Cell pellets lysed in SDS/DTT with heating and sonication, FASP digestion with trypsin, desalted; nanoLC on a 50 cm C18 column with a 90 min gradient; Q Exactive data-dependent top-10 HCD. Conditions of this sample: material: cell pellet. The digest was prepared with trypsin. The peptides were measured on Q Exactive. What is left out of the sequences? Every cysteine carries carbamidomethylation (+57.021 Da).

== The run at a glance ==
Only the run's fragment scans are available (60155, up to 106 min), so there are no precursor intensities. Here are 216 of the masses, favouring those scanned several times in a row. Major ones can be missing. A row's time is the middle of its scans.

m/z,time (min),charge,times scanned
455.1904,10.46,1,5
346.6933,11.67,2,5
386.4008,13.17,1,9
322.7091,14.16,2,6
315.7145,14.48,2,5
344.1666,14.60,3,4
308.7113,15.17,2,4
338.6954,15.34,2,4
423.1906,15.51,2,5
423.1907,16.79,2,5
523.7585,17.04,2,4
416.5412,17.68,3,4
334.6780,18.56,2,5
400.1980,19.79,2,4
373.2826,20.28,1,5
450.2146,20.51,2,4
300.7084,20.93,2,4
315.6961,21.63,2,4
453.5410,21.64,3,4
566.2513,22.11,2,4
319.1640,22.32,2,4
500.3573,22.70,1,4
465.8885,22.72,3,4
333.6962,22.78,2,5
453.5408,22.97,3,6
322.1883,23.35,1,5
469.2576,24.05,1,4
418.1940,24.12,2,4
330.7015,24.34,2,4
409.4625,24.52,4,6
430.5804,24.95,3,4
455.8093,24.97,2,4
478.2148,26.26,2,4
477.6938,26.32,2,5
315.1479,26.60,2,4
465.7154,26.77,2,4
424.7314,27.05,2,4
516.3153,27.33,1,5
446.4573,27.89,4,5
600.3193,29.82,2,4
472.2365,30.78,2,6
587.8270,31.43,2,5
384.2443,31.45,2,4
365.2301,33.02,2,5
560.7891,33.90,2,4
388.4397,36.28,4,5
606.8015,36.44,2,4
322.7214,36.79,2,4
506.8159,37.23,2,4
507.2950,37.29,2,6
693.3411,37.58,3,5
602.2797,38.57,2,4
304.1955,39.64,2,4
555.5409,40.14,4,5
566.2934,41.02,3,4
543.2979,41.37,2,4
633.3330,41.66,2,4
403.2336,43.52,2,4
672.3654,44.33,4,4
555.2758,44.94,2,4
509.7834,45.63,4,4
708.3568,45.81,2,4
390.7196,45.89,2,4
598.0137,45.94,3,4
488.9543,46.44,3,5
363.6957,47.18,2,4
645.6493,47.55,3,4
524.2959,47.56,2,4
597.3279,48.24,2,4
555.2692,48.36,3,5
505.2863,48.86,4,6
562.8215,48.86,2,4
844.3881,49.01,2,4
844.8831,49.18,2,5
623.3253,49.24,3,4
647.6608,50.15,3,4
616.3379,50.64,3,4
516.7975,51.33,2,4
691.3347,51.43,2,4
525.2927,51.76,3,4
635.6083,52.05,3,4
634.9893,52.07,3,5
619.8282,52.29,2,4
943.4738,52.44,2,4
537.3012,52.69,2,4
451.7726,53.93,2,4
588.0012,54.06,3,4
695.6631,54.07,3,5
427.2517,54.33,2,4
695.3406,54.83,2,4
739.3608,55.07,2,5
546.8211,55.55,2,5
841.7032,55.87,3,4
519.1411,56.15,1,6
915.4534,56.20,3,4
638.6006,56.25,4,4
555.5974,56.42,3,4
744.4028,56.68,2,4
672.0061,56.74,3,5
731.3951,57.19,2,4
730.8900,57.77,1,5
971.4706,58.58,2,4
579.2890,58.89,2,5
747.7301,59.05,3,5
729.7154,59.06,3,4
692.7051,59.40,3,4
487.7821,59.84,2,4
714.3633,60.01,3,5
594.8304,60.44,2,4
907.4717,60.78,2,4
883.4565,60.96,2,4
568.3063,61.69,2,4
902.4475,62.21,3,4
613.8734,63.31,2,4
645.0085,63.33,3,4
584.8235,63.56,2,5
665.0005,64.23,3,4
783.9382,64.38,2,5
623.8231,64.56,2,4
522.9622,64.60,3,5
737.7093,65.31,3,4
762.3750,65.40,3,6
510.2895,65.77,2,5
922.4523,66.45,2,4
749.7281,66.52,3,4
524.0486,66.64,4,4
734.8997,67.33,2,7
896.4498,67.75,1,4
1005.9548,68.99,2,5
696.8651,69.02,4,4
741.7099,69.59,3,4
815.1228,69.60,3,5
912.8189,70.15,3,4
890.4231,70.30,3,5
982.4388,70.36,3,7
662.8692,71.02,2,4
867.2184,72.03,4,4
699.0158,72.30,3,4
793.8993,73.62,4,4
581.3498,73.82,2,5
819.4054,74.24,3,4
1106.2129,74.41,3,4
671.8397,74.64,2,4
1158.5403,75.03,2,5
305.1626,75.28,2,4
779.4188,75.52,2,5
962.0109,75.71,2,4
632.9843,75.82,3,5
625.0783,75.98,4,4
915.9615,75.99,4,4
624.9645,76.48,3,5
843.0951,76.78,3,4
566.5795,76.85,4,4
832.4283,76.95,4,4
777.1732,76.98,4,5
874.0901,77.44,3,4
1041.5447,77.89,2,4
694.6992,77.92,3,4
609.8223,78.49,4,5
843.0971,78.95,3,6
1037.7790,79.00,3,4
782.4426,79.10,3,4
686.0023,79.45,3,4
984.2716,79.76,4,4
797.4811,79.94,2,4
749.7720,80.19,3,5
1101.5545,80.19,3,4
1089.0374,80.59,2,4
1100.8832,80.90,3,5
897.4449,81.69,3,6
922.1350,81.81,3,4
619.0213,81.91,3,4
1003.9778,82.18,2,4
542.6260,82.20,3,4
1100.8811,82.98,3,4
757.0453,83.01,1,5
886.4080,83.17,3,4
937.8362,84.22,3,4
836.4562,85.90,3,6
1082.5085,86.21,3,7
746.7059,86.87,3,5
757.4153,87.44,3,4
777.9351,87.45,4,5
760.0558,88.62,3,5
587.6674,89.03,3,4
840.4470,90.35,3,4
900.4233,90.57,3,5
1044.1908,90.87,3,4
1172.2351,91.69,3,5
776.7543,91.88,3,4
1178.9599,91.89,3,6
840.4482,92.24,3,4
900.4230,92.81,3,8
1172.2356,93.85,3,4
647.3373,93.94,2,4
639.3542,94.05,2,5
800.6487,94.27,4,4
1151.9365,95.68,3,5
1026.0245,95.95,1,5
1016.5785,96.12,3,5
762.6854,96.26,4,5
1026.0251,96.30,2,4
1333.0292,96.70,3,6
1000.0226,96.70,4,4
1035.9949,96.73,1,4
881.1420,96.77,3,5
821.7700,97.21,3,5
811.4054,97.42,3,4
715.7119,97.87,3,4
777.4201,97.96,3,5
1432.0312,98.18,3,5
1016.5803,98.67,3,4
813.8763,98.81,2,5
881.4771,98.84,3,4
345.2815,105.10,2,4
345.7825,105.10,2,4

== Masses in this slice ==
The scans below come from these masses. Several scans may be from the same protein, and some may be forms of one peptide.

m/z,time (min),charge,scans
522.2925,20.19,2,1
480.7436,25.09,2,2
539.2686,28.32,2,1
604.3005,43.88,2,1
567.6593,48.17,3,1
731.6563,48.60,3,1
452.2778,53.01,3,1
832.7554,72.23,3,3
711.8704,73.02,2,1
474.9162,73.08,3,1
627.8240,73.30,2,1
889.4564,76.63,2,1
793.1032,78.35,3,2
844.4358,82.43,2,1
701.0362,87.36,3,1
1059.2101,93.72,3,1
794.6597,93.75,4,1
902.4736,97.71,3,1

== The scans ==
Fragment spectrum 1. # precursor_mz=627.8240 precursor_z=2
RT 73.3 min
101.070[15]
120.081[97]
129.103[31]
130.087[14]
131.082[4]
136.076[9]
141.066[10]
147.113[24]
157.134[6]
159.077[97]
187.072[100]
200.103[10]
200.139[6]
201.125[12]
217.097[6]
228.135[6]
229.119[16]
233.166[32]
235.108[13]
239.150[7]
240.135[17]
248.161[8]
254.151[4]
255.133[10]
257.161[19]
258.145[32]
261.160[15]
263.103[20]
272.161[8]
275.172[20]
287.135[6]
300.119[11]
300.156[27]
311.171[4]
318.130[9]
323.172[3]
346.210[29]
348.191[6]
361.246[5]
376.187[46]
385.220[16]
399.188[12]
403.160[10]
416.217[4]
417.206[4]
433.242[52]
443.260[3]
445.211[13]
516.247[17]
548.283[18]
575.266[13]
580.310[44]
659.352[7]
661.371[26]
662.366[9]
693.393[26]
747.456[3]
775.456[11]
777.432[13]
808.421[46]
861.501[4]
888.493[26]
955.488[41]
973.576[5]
Sequence: DALFDLFSAQK
Match probability: 0.99
From: HEAT repeat domain-containing protein (FUT82_02770, A0AAE6IRJ1, Treponema phagedenis)
Peak labels:
101.070: imm(Q)
120.081: imm(F)
129.103: y1-H2O
130.087: y1-NH3
147.113: y1
159.077: a2
187.072: b2
200.103: int. AQ
201.125: int. DL-CO
217.097: int. FS-H2O
229.119: int. DL
233.166: int. LF-CO
235.108: int. FS
257.161: y2-H2O
258.145: y2-NH3
261.160: int. LF
263.103: int. FD
272.161: a3
275.172: y2
287.135: int. SAQ
300.156: b3
346.210: y3
348.191: int. LFS
376.187: int. LFD
416.217: y4-NH3
433.242: y4
580.310: y5
693.393: y6
808.421: y7
955.488: y8
Probably mixed in: RIDYLLNLVSETVITK, 3+, precursor 626.37. Ions: y2 248.161, y3 361.246, b3 385.220, b4 548.283, b5 661.371, y7 777.432, b7 888.493

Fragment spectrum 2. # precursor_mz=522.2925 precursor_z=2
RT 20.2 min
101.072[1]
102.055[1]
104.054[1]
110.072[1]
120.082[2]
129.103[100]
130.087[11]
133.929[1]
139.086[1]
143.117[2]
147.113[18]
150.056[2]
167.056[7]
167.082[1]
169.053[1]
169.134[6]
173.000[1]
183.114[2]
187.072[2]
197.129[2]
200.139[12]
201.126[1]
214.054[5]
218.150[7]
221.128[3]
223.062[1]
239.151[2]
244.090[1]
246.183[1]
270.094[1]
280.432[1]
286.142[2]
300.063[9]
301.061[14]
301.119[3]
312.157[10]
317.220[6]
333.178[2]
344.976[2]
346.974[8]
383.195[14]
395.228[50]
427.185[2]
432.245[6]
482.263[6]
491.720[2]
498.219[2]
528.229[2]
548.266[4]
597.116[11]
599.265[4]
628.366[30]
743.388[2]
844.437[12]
Sequence: AKTDPVDAVK
Match probability: 0.99
From: HEAT repeat domain-containing protein (FUT82_02770, A0AAE6IRJ1, Treponema phagedenis)
Peak labels:
129.103: y1-H2O
130.087: y1-NH3
147.113: y1
183.114: b2-NH3
200.139: b2
246.183: y2
286.142: int. VDA
312.157: int. DPV
317.220: y3
383.195: int. PVDA
427.185: int. DPVD
432.245: y4
482.263: int. PVDAV
628.366: y6
743.388: y7
844.437: y8

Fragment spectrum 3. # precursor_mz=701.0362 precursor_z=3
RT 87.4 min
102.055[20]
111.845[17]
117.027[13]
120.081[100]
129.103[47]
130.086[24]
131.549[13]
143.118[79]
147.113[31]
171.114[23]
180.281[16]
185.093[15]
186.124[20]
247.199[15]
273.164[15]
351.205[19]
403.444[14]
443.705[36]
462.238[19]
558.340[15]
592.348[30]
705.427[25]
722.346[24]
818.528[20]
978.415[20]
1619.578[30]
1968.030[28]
Sequence: GLGFFTTTEAEEILLQGFK
Match probability: 0.90
From: HEAT repeat domain-containing protein (FUT82_02770, A0AAE6IRJ1, Treponema phagedenis)
Peak labels:
102.055: imm(E)
120.081: imm(F)
129.103: y1-H2O
130.086: y1-NH3
143.118: a2
147.113: y1
171.114: b2
351.205: y3
462.238: y4-NH3
592.348: y5
705.427: y6
818.528: y7

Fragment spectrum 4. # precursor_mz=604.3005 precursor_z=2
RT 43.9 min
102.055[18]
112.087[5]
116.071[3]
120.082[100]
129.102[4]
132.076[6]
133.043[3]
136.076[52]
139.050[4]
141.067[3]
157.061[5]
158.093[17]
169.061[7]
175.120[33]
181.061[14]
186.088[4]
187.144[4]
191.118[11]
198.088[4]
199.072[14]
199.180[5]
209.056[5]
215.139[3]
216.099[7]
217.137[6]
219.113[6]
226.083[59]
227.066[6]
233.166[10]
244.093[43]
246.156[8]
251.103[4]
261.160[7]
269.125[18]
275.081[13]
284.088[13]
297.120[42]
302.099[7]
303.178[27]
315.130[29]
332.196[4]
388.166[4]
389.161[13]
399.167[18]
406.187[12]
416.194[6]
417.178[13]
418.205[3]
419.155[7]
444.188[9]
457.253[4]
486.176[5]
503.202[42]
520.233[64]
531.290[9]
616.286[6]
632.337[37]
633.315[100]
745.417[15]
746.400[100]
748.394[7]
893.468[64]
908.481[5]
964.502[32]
Sequence: ENAFLINCAR
Match probability: 0.99
From: 4-phosphoerythronate dehydrogenase (pdxB, A0A0B7GYK1, Treponema phagedenis)
Peak labels:
102.055: a1
112.087: imm(R-NH3)
120.082: imm(F)
133.043: imm(C(cam))
158.093: y1-NH3
175.120: y1
186.088: int. NA
191.118: int. AF-CO
216.099: a2
219.113: int. AF
226.083: b2-H2O
227.066: b2-NH3
233.166: int. FL-CO
244.093: b2
246.156: y2
261.160: int. FL
275.081: int. NC
297.120: b3-H2O
315.130: b3
332.196: int. AFL
388.166: int. INC
389.161: y3-NH3
406.187: y3
444.188: b4-H2O
503.202: y4-NH3
520.233: y4
616.286: y5-NH3
633.315: y5
746.400: y6
893.468: y7
964.502: y8
Probably mixed in: EGDYITLDGAR, 2+, precursor 605.29. Ions: b3 302.099, y3 303.178, y4 418.205, y5 531.290, y6 632.337, y7 745.417, y8 908.481

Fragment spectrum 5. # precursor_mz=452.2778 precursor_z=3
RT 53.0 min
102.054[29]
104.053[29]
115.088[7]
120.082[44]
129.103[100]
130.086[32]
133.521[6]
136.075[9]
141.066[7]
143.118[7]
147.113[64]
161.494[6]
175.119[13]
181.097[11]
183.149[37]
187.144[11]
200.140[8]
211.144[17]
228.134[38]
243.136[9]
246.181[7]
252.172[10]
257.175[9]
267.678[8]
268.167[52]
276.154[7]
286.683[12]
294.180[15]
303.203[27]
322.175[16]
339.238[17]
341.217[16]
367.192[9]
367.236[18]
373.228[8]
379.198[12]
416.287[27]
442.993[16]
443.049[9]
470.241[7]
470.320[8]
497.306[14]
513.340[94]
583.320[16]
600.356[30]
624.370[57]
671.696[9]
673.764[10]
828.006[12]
Sequence: MKINLIEPLGVK
Match probability: 0.99
From: 4-phosphoerythronate dehydrogenase (pdxB, A0A0B7GYK1, Treponema phagedenis)
Peak labels:
102.054: imm(E)
104.053: imm(M)
129.103: y1-H2O
130.086: y1-NH3
147.113: y1
246.181: y2
257.175: y5++
268.167: int. PLG
303.203: y3
341.217: int. INL
367.236: int. PLGV
373.228: b3
416.287: y4
470.241: b4-NH3
513.340: y5
600.356: b5
624.370: y6-H2O

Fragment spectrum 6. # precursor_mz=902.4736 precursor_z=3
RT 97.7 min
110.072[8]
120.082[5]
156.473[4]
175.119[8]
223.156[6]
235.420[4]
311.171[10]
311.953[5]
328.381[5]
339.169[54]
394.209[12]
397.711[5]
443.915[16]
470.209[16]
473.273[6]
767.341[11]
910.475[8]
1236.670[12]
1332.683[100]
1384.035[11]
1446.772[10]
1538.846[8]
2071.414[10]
Sequence: [-17.0265]-QNLMVALEQLHLPETAAFLEEVAR
Match probability: 0.60
From: HEAT repeat domain-containing protein (FUT82_02770, A0AAE6IRJ1, Treponema phagedenis), if the peptide is right
Peak labels:
110.072: imm(H)
120.082: imm(F)
175.119: y1
311.171: a3
339.169: b3
470.209: b4
1332.683: y12

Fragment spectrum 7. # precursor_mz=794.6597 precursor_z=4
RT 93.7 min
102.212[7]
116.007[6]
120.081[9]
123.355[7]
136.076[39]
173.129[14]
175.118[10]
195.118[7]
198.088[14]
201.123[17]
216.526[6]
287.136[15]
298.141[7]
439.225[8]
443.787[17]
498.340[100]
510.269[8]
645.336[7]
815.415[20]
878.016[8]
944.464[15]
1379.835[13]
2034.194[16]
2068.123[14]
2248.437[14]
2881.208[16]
Sequence: GSAAIGLAQIGDDATVSILSDLYEDSDPILR
Match probability: 0.60
From: HEAT repeat domain-containing protein (FUT82_02770, A0AAE6IRJ1, Treponema phagedenis), if the peptide is right
Peak labels:
136.076: imm(Y)
173.129: int. TV-CO
175.118: y1
198.088: b3-H2O
201.123: int. TV
287.136: b4
439.225: b6-H2O
498.340: y4
815.415: y7
944.464: y8

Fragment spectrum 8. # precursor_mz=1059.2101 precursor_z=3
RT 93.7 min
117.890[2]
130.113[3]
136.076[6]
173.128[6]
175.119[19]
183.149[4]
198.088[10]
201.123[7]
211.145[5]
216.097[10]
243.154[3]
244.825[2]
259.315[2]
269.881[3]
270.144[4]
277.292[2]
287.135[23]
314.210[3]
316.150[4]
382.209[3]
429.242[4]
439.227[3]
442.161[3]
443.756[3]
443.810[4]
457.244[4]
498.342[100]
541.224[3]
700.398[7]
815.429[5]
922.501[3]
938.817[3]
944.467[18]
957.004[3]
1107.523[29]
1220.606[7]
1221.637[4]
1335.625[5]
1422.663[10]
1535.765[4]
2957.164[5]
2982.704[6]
Sequence: GSAAIGLAQIGDDATVSILSDLYEDSDPILR
Match probability: 0.90
From: HEAT repeat domain-containing protein (FUT82_02770, A0AAE6IRJ1, Treponema phagedenis)
Peak labels:
136.076: imm(Y)
173.128: int. TV-CO
175.119: y1
183.149: int. PI-CO
198.088: b3-H2O
201.123: int. TV
211.145: int. PI
216.097: b3
287.135: b4
314.210: int. SIL
316.150: int. LSD
382.209: b5-H2O
429.242: a6
439.227: b6-H2O
457.244: b6
498.342: y4
700.398: y6
815.429: y7
922.501: b11-NH3
944.467: y8
1107.523: y9
1220.606: y10
1335.625: y11
1422.663: y12
1535.765: y13

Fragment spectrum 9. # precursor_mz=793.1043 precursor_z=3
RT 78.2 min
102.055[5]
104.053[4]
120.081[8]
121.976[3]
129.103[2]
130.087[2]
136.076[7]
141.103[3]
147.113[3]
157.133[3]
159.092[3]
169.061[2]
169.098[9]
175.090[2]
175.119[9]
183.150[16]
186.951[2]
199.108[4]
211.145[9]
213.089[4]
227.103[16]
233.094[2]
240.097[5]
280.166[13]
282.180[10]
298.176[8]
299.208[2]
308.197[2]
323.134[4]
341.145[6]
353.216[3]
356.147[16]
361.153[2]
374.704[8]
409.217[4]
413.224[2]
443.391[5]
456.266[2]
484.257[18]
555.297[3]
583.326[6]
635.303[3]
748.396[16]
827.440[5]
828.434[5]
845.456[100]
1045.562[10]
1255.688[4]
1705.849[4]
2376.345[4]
Sequence: IAPALMAVPEEPLSLPPIEFSR
Match probability: 0.90
From: Uncharacterized protein (TPHV1_180041, A0A0B7GXM4, Treponema phagedenis)
Peak labels:
102.055: imm(E)
104.053: imm(M)
120.081: imm(F)
141.103: int. AP-CO
157.133: a2
169.098: int. AP
175.119: y1
183.150: int. PL-CO
199.108: int. PE-CO
211.145: int. PL
227.103: int. PE
280.166: int. PLS-H2O
282.180: b3
298.176: int. PLS
308.197: int. LPP
353.216: b4
356.147: int. PEE
374.704: y6++
409.217: y3
484.257: int. PALMA
583.326: int. PALMAV
748.396: y6
827.440: y7-H2O
828.434: y7-NH3
845.456: y7
1045.562: y9
1255.688: y11

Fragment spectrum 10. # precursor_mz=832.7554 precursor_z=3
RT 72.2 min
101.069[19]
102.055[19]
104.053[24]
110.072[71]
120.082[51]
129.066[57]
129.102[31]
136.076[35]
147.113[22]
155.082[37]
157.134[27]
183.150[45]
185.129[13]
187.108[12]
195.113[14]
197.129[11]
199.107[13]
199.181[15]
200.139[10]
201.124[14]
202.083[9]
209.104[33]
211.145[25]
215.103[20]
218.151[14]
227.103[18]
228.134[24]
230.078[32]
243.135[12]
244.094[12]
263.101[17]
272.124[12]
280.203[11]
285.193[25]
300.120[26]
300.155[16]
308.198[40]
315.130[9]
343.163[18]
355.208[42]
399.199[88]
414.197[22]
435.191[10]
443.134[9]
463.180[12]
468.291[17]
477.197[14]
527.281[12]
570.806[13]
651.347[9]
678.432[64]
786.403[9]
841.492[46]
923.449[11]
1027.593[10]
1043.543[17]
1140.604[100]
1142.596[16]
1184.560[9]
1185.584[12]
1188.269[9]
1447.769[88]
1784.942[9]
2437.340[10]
Sequence: GAAIDVFDMEPPIPSDYPLLHAK
Match probability: 0.99
From: 4-phosphoerythronate dehydrogenase (pdxB, A0A0B7GYK1, Treponema phagedenis)
Peak labels:
101.069: a2
102.055: imm(E)
104.053: imm(M)
110.072: imm(H)
120.082: imm(F)
129.066: b2
129.102: y1-H2O
136.076: imm(Y)
147.113: y1
157.134: int. AI-CO
183.150: int. PI-CO
185.129: int. AI
187.108: int. DV-CO
195.113: int. PP
199.107: int. EP-CO
200.139: y2-H2O
201.124: y2-NH3
209.104: int. HA
211.145: int. PI
215.103: int. DV
218.151: y2
227.103: int. EP
263.101: int. FD
300.120: int. PSD
300.155: int. AID
308.198: int. PPI
355.208: y3
463.180: int. PSDY
468.291: y4
477.197: int. DVFD
527.281: b6
570.806: y10++
678.432: y6
841.492: y7
1043.543: y9
1140.604: y10
1447.769: y13

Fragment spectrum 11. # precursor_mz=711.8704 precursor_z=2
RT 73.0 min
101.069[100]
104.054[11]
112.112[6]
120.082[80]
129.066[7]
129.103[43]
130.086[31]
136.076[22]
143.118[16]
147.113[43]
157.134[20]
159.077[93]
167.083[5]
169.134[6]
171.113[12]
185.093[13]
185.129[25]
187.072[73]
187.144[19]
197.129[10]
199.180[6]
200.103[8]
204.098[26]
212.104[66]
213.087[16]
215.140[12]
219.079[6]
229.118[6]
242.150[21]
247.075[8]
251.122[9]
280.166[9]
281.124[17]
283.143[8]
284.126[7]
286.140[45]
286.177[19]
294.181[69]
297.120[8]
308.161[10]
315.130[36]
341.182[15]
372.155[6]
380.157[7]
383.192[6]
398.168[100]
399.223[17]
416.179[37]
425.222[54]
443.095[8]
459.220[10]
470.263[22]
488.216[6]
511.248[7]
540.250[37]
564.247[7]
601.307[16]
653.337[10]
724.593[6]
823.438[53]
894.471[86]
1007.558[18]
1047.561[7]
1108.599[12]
Sequence: DAQTIALGLDMFK
Match probability: 0.99
From: HEAT repeat domain-containing protein (FUT82_02770, A0AAE6IRJ1, Treponema phagedenis)
Peak labels:
104.054: imm(M)
120.082: imm(F)
129.103: y1-H2O
130.086: y1-NH3
143.118: int. LG-CO
147.113: y1
157.134: int. IA-CO
159.077: a2
171.113: int. LG
185.129: int. IA
187.072: b2
187.144: int. TI-CO
197.129: int. TI-H2O
200.103: int. AQ
215.140: int. TI
219.079: int. DM-CO
229.118: int. LD
242.150: int. ALG
247.075: int. DM
286.140: int. GLD
286.177: int. TIA
294.181: y2
297.120: b3-H2O
315.130: b3
398.168: b4-H2O
399.223: int. LGLD
416.179: b4
425.222: y3
511.248: b5-H2O
540.250: y4
653.337: y5
823.438: y7
894.471: y8
1007.558: y9
1108.599: y10

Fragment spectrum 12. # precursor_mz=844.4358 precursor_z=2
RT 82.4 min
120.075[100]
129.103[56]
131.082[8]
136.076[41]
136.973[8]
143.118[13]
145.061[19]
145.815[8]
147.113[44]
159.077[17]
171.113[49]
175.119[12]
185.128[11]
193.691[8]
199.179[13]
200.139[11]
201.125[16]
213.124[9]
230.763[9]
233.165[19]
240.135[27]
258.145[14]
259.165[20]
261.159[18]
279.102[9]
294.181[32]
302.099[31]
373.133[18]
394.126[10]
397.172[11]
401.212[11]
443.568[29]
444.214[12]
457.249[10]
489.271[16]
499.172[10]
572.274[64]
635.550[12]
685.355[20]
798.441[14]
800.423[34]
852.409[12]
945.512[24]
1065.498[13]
Sequence: IGSADDALFLIDYFK
Match probability: 0.99
From: HEAT repeat domain-containing protein (FUT82_02770, A0AAE6IRJ1, Treponema phagedenis)
Peak labels:
129.103: y1-H2O
136.076: imm(Y)
143.118: a2
147.113: y1
171.113: b2
240.135: b3-H2O
258.145: b3
294.181: y2
302.099: int. ADD
373.133: int. ADDA
444.214: b5
457.249: y3
489.271: int. FLID
572.274: y4
685.355: y5
798.441: y6
945.512: y7

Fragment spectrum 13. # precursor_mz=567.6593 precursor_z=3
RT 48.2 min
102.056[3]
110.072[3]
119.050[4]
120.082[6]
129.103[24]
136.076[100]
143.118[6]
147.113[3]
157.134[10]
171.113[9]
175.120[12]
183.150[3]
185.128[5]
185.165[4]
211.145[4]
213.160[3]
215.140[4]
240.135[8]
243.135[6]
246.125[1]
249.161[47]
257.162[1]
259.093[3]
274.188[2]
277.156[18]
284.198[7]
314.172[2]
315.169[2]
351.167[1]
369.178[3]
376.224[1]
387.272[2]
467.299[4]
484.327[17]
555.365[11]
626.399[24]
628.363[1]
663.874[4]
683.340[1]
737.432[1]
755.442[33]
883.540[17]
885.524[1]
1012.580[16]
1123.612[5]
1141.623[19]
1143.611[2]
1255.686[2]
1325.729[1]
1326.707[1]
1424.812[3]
Sequence: YLVAIEEKEAAPLVR
Match probability: 0.99
From: HEAT repeat domain-containing protein (FUT82_02770, A0AAE6IRJ1, Treponema phagedenis)
Peak labels:
102.056: imm(E)
136.076: imm(Y)
143.118: int. VA-CO
157.134: int. AI-CO
171.113: int. VA
175.120: y1
183.150: int. PL-CO
185.128: int. AI
185.165: int. LV-CO
211.145: int. PL
213.160: int. LV
215.140: int. IE-CO
240.135: int. AAP
243.135: int. IE
249.161: a2
257.162: y2-NH3
259.093: int. EE
274.188: y2
277.156: b2
284.198: int. LVA
314.172: int. AIE
369.178: int. EAAP
376.224: b3
387.272: y3
467.299: y4-NH3
484.327: y4
555.365: y5
626.399: y6
737.432: y7-H2O
755.442: y7
883.540: y8
1012.580: y9
1123.612: y10-H2O
1141.623: y10
1424.812: y13

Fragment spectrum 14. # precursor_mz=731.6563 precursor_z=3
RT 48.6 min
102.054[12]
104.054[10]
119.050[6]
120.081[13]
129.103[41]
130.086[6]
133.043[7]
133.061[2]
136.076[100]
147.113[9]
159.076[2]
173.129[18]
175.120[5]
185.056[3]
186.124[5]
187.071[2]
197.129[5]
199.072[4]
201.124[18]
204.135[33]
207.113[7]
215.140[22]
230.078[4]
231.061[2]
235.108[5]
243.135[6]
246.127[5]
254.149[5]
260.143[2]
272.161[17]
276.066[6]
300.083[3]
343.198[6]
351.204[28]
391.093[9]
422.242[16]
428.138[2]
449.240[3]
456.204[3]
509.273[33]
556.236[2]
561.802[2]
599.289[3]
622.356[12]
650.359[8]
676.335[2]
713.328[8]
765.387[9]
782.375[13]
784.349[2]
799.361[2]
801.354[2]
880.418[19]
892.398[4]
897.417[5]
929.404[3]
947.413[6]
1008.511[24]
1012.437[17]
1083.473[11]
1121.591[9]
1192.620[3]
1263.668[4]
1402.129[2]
Sequence: ELMKDNSEYADDCISAFGK
Match probability: 0.99
From: HEAT repeat domain-containing protein (FUT82_02770, A0AAE6IRJ1, Treponema phagedenis)
Peak labels:
102.054: a1
104.054: imm(M)
120.081: imm(F)
129.103: y1-H2O
130.086: y1-NH3
133.043: imm(C(cam))
136.076: imm(Y)
147.113: y1
159.076: int. SA
186.124: y2-H2O
187.071: int. AD
204.135: y2
207.113: int. YA-CO
215.140: a2
230.078: int. DN
231.061: int. DD
235.108: int. YA
243.135: b2
260.143: int. MK
276.066: int. DC
351.204: y3
391.093: int. DDC
422.242: y4
509.273: y5
599.289: b5-H2O
622.356: y6
713.328: b6-H2O
801.354: b7-NH3
897.417: y8
929.404: b8-H2O
947.413: b8
1012.437: y9
1083.473: y10
Probably mixed in: SIAALKDDFNTLR, 2+, precursor 732.40. Ions: y1 175.120, b2 201.124, b3 272.161, b4 343.198, y5 650.359, y6 765.387, y7 880.418, y8 1008.511, y9 1121.591, y11 1263.668

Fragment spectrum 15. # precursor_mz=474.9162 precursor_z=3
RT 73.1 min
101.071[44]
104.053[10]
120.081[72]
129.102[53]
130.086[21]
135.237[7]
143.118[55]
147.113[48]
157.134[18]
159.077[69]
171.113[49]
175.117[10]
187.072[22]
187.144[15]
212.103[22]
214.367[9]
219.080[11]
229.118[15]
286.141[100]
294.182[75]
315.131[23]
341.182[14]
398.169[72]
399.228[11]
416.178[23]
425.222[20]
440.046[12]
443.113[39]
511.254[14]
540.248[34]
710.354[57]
Same neutral mass as scan 11, in a different charge state and at about the same time. The peaks in common include scan 11's b2, b3, b4, y1, y2, y3 and y4.
Sequence: DAQTIALGLDMFK
Match probability: 0.99
From: HEAT repeat domain-containing protein (FUT82_02770, A0AAE6IRJ1, Treponema phagedenis)
Peak labels:
101.071: imm(Q)
104.053: imm(M)
120.081: imm(F)
129.102: y1-H2O
130.086: y1-NH3
143.118: int. LG-CO
147.113: y1
159.077: a2
171.113: int. LG
187.072: b2
229.118: int. LD
286.141: int. GLD
294.182: y2
315.131: b3
398.169: b4-H2O
416.178: b4
425.222: y3
511.254: b5-H2O
540.248: y4
710.354: y6

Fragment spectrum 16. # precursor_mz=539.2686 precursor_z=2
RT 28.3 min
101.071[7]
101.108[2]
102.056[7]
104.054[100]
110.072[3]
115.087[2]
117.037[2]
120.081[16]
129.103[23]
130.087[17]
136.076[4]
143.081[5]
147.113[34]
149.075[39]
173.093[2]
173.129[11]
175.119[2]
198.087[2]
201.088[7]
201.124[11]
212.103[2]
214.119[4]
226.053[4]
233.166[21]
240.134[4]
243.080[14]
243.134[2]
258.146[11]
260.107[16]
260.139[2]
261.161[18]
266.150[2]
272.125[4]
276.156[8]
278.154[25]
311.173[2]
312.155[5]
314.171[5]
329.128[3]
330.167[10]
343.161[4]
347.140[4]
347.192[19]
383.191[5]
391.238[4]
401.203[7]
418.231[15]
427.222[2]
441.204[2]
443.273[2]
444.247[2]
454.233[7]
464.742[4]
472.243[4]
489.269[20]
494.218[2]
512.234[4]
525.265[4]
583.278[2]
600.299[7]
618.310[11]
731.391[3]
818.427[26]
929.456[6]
Sequence: MQSLEAAAEK
Match probability: 0.99
From: HEAT repeat domain-containing protein (FUT82_02770, A0AAE6IRJ1, Treponema phagedenis)
Peak labels:
101.071: imm(Q)
101.108: imm(K)
102.056: imm(E)
104.054: imm(M)
115.087: int. AA-CO
129.103: y1-H2O
130.087: y1-NH3
143.081: int. AA
147.113: y1
173.093: int. EA-CO
173.129: int. SL-CO
201.088: int. EA
201.124: int. SL
214.119: int. AAA
243.080: b2-NH3
243.134: int. LE
258.146: y2-H2O
260.107: b2
272.125: int. EAA
276.156: y2
314.171: int. LEA
329.128: b3-H2O
330.167: y3-NH3
343.161: int. EAAA
347.140: b3
347.192: y3
401.203: y4-NH3
418.231: y4
464.742: y9-H2O++
472.243: y5-NH3
489.269: y5
600.299: y6-H2O
618.310: y6
731.391: y7
818.427: y8
929.456: y9-NH3

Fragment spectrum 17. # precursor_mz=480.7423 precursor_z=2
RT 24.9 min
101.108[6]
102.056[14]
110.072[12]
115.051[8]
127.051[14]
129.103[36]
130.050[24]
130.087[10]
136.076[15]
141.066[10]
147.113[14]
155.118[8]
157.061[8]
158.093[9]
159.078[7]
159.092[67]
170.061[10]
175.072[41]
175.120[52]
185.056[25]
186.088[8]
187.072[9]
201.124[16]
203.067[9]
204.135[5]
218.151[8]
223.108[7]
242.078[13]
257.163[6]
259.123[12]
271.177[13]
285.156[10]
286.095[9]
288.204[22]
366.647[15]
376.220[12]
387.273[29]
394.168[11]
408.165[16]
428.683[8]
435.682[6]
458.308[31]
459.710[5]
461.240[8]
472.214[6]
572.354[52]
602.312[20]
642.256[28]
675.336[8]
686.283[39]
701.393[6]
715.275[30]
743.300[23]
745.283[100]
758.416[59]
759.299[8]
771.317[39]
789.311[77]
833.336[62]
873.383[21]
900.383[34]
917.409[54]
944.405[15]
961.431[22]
Sequence: DSGENAVIR
Match probability: 0.99
From: HEAT repeat domain-containing protein (FUT82_02770, A0AAE6IRJ1, Treponema phagedenis)
Peak labels:
102.056: imm(E)
158.093: y1-NH3
175.072: a2
175.120: y1
185.056: b2-H2O
203.067: b2
242.078: b3-H2O
271.177: y2-NH3
285.156: int. NAV
288.204: y2
387.273: y3
458.308: y4
572.354: y5
701.393: y6
758.416: y7

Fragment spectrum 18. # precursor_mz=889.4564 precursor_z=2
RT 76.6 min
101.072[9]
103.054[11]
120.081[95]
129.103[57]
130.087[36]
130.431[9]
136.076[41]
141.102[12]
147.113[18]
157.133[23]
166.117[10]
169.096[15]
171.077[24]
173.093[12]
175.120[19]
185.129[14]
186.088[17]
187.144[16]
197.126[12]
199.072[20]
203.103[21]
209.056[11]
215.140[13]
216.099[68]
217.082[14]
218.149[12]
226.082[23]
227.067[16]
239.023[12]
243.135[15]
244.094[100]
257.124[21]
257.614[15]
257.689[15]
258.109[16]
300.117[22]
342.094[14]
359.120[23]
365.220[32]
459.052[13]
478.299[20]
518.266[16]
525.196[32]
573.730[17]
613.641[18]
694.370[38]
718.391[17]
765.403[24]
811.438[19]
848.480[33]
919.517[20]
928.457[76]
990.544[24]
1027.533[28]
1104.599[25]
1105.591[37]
Sequence: NEDTTLNAALQELFAK
Match probability: 0.99
From: HEAT repeat domain-containing protein (FUT82_02770, A0AAE6IRJ1, Treponema phagedenis)
Peak labels:
101.072: imm(Q)
120.081: imm(F)
129.103: y1-H2O
130.087: y1-NH3
147.113: y1
157.133: int. AL-CO
185.129: int. AL
186.088: int. NA
187.144: int. TL-CO
197.126: int. TL-H2O
199.072: int. DT-H2O
203.103: int. TT
215.140: int. TL
216.099: a2
217.082: int. DT
218.149: y2
226.082: b2-H2O
227.067: b2-NH3
243.135: int. EL
244.094: b2
257.124: int. NAA
258.109: int. QE
342.094: b3-NH3
359.120: b3
365.220: y3
478.299: y4
718.391: y6-NH3
848.480: y7
919.517: y8
990.544: y9
1104.599: y10

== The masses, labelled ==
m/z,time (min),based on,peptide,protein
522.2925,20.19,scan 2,AKTDPVDAVK,HEAT repeat domain-containing protein (A0AAE6IRJ1)
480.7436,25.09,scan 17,DSGENAVIR,HEAT repeat domain-containing protein (A0AAE6IRJ1)
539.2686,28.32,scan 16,MQSLEAAAEK,HEAT repeat domain-containing protein (A0AAE6IRJ1)
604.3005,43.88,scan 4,ENAFLINCAR,pdxB
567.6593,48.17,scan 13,YLVAIEEKEAAPLVR,HEAT repeat domain-containing protein (A0AAE6IRJ1)
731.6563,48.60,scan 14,ELMKDNSEYADDCISAFGK,HEAT repeat domain-containing protein (A0AAE6IRJ1)
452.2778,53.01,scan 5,MKINLIEPLGVK,pdxB
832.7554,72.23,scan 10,GAAIDVFDMEPPIPSDYPLLHAK,pdxB
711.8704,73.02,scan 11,DAQTIALGLDMFK,HEAT repeat domain-containing protein (A0AAE6IRJ1)
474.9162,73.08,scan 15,DAQTIALGLDMFK,HEAT repeat domain-containing protein (A0AAE6IRJ1)
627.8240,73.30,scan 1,DALFDLFSAQK,HEAT repeat domain-containing protein (A0AAE6IRJ1)
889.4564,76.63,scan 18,NEDTTLNAALQELFAK,HEAT repeat domain-containing protein (A0AAE6IRJ1)
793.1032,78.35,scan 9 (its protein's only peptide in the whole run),IAPALMAVPEEPLSLPPIEFSR,Uncharacterized protein (A0A0B7GXM4) (rests on one peptide)
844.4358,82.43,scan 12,IGSADDALFLIDYFK,HEAT repeat domain-containing protein (A0AAE6IRJ1)
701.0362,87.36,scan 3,GLGFFTTTEAEEILLQGFK,HEAT repeat domain-containing protein (A0AAE6IRJ1)
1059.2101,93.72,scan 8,GSAAIGLAQIGDDATVSILSDLYEDSDPILR,HEAT repeat domain-containing protein (A0AAE6IRJ1)
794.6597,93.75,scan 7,GSAAIGLAQIGDDATVSILSDLYEDSDPILR (uncertain),"HEAT repeat domain-containing protein (A0AAE6IRJ1), if the peptide is right"
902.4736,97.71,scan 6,[-17.0265]-QNLMVALEQLHLPETAAFLEEVAR (uncertain),"HEAT repeat domain-containing protein (A0AAE6IRJ1), if the peptide is right"

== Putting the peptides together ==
- Scans 1, 2, 3, 8, 11, 12, 13, 14, 15, 16, 17 and 18: 11 peptides of HEAT repeat domain-containing protein (FUT82_02770, A0AAE6IRJ1, Treponema phagedenis). These scans cover residues 93-108, 116-126, 155-203, 242-281, 287-305, 313-322, 335-344 and 440-452 of its 516 residues. Scans 6 and 7 may belong here too.
- Scans 4, 5 and 10: 3 peptides of 4-phosphoerythronate dehydrogenase (pdxB, A0A0B7GYK1, Treponema phagedenis). These scans cover residues 1-12, 226-235 and 255-277 of its 318 residues.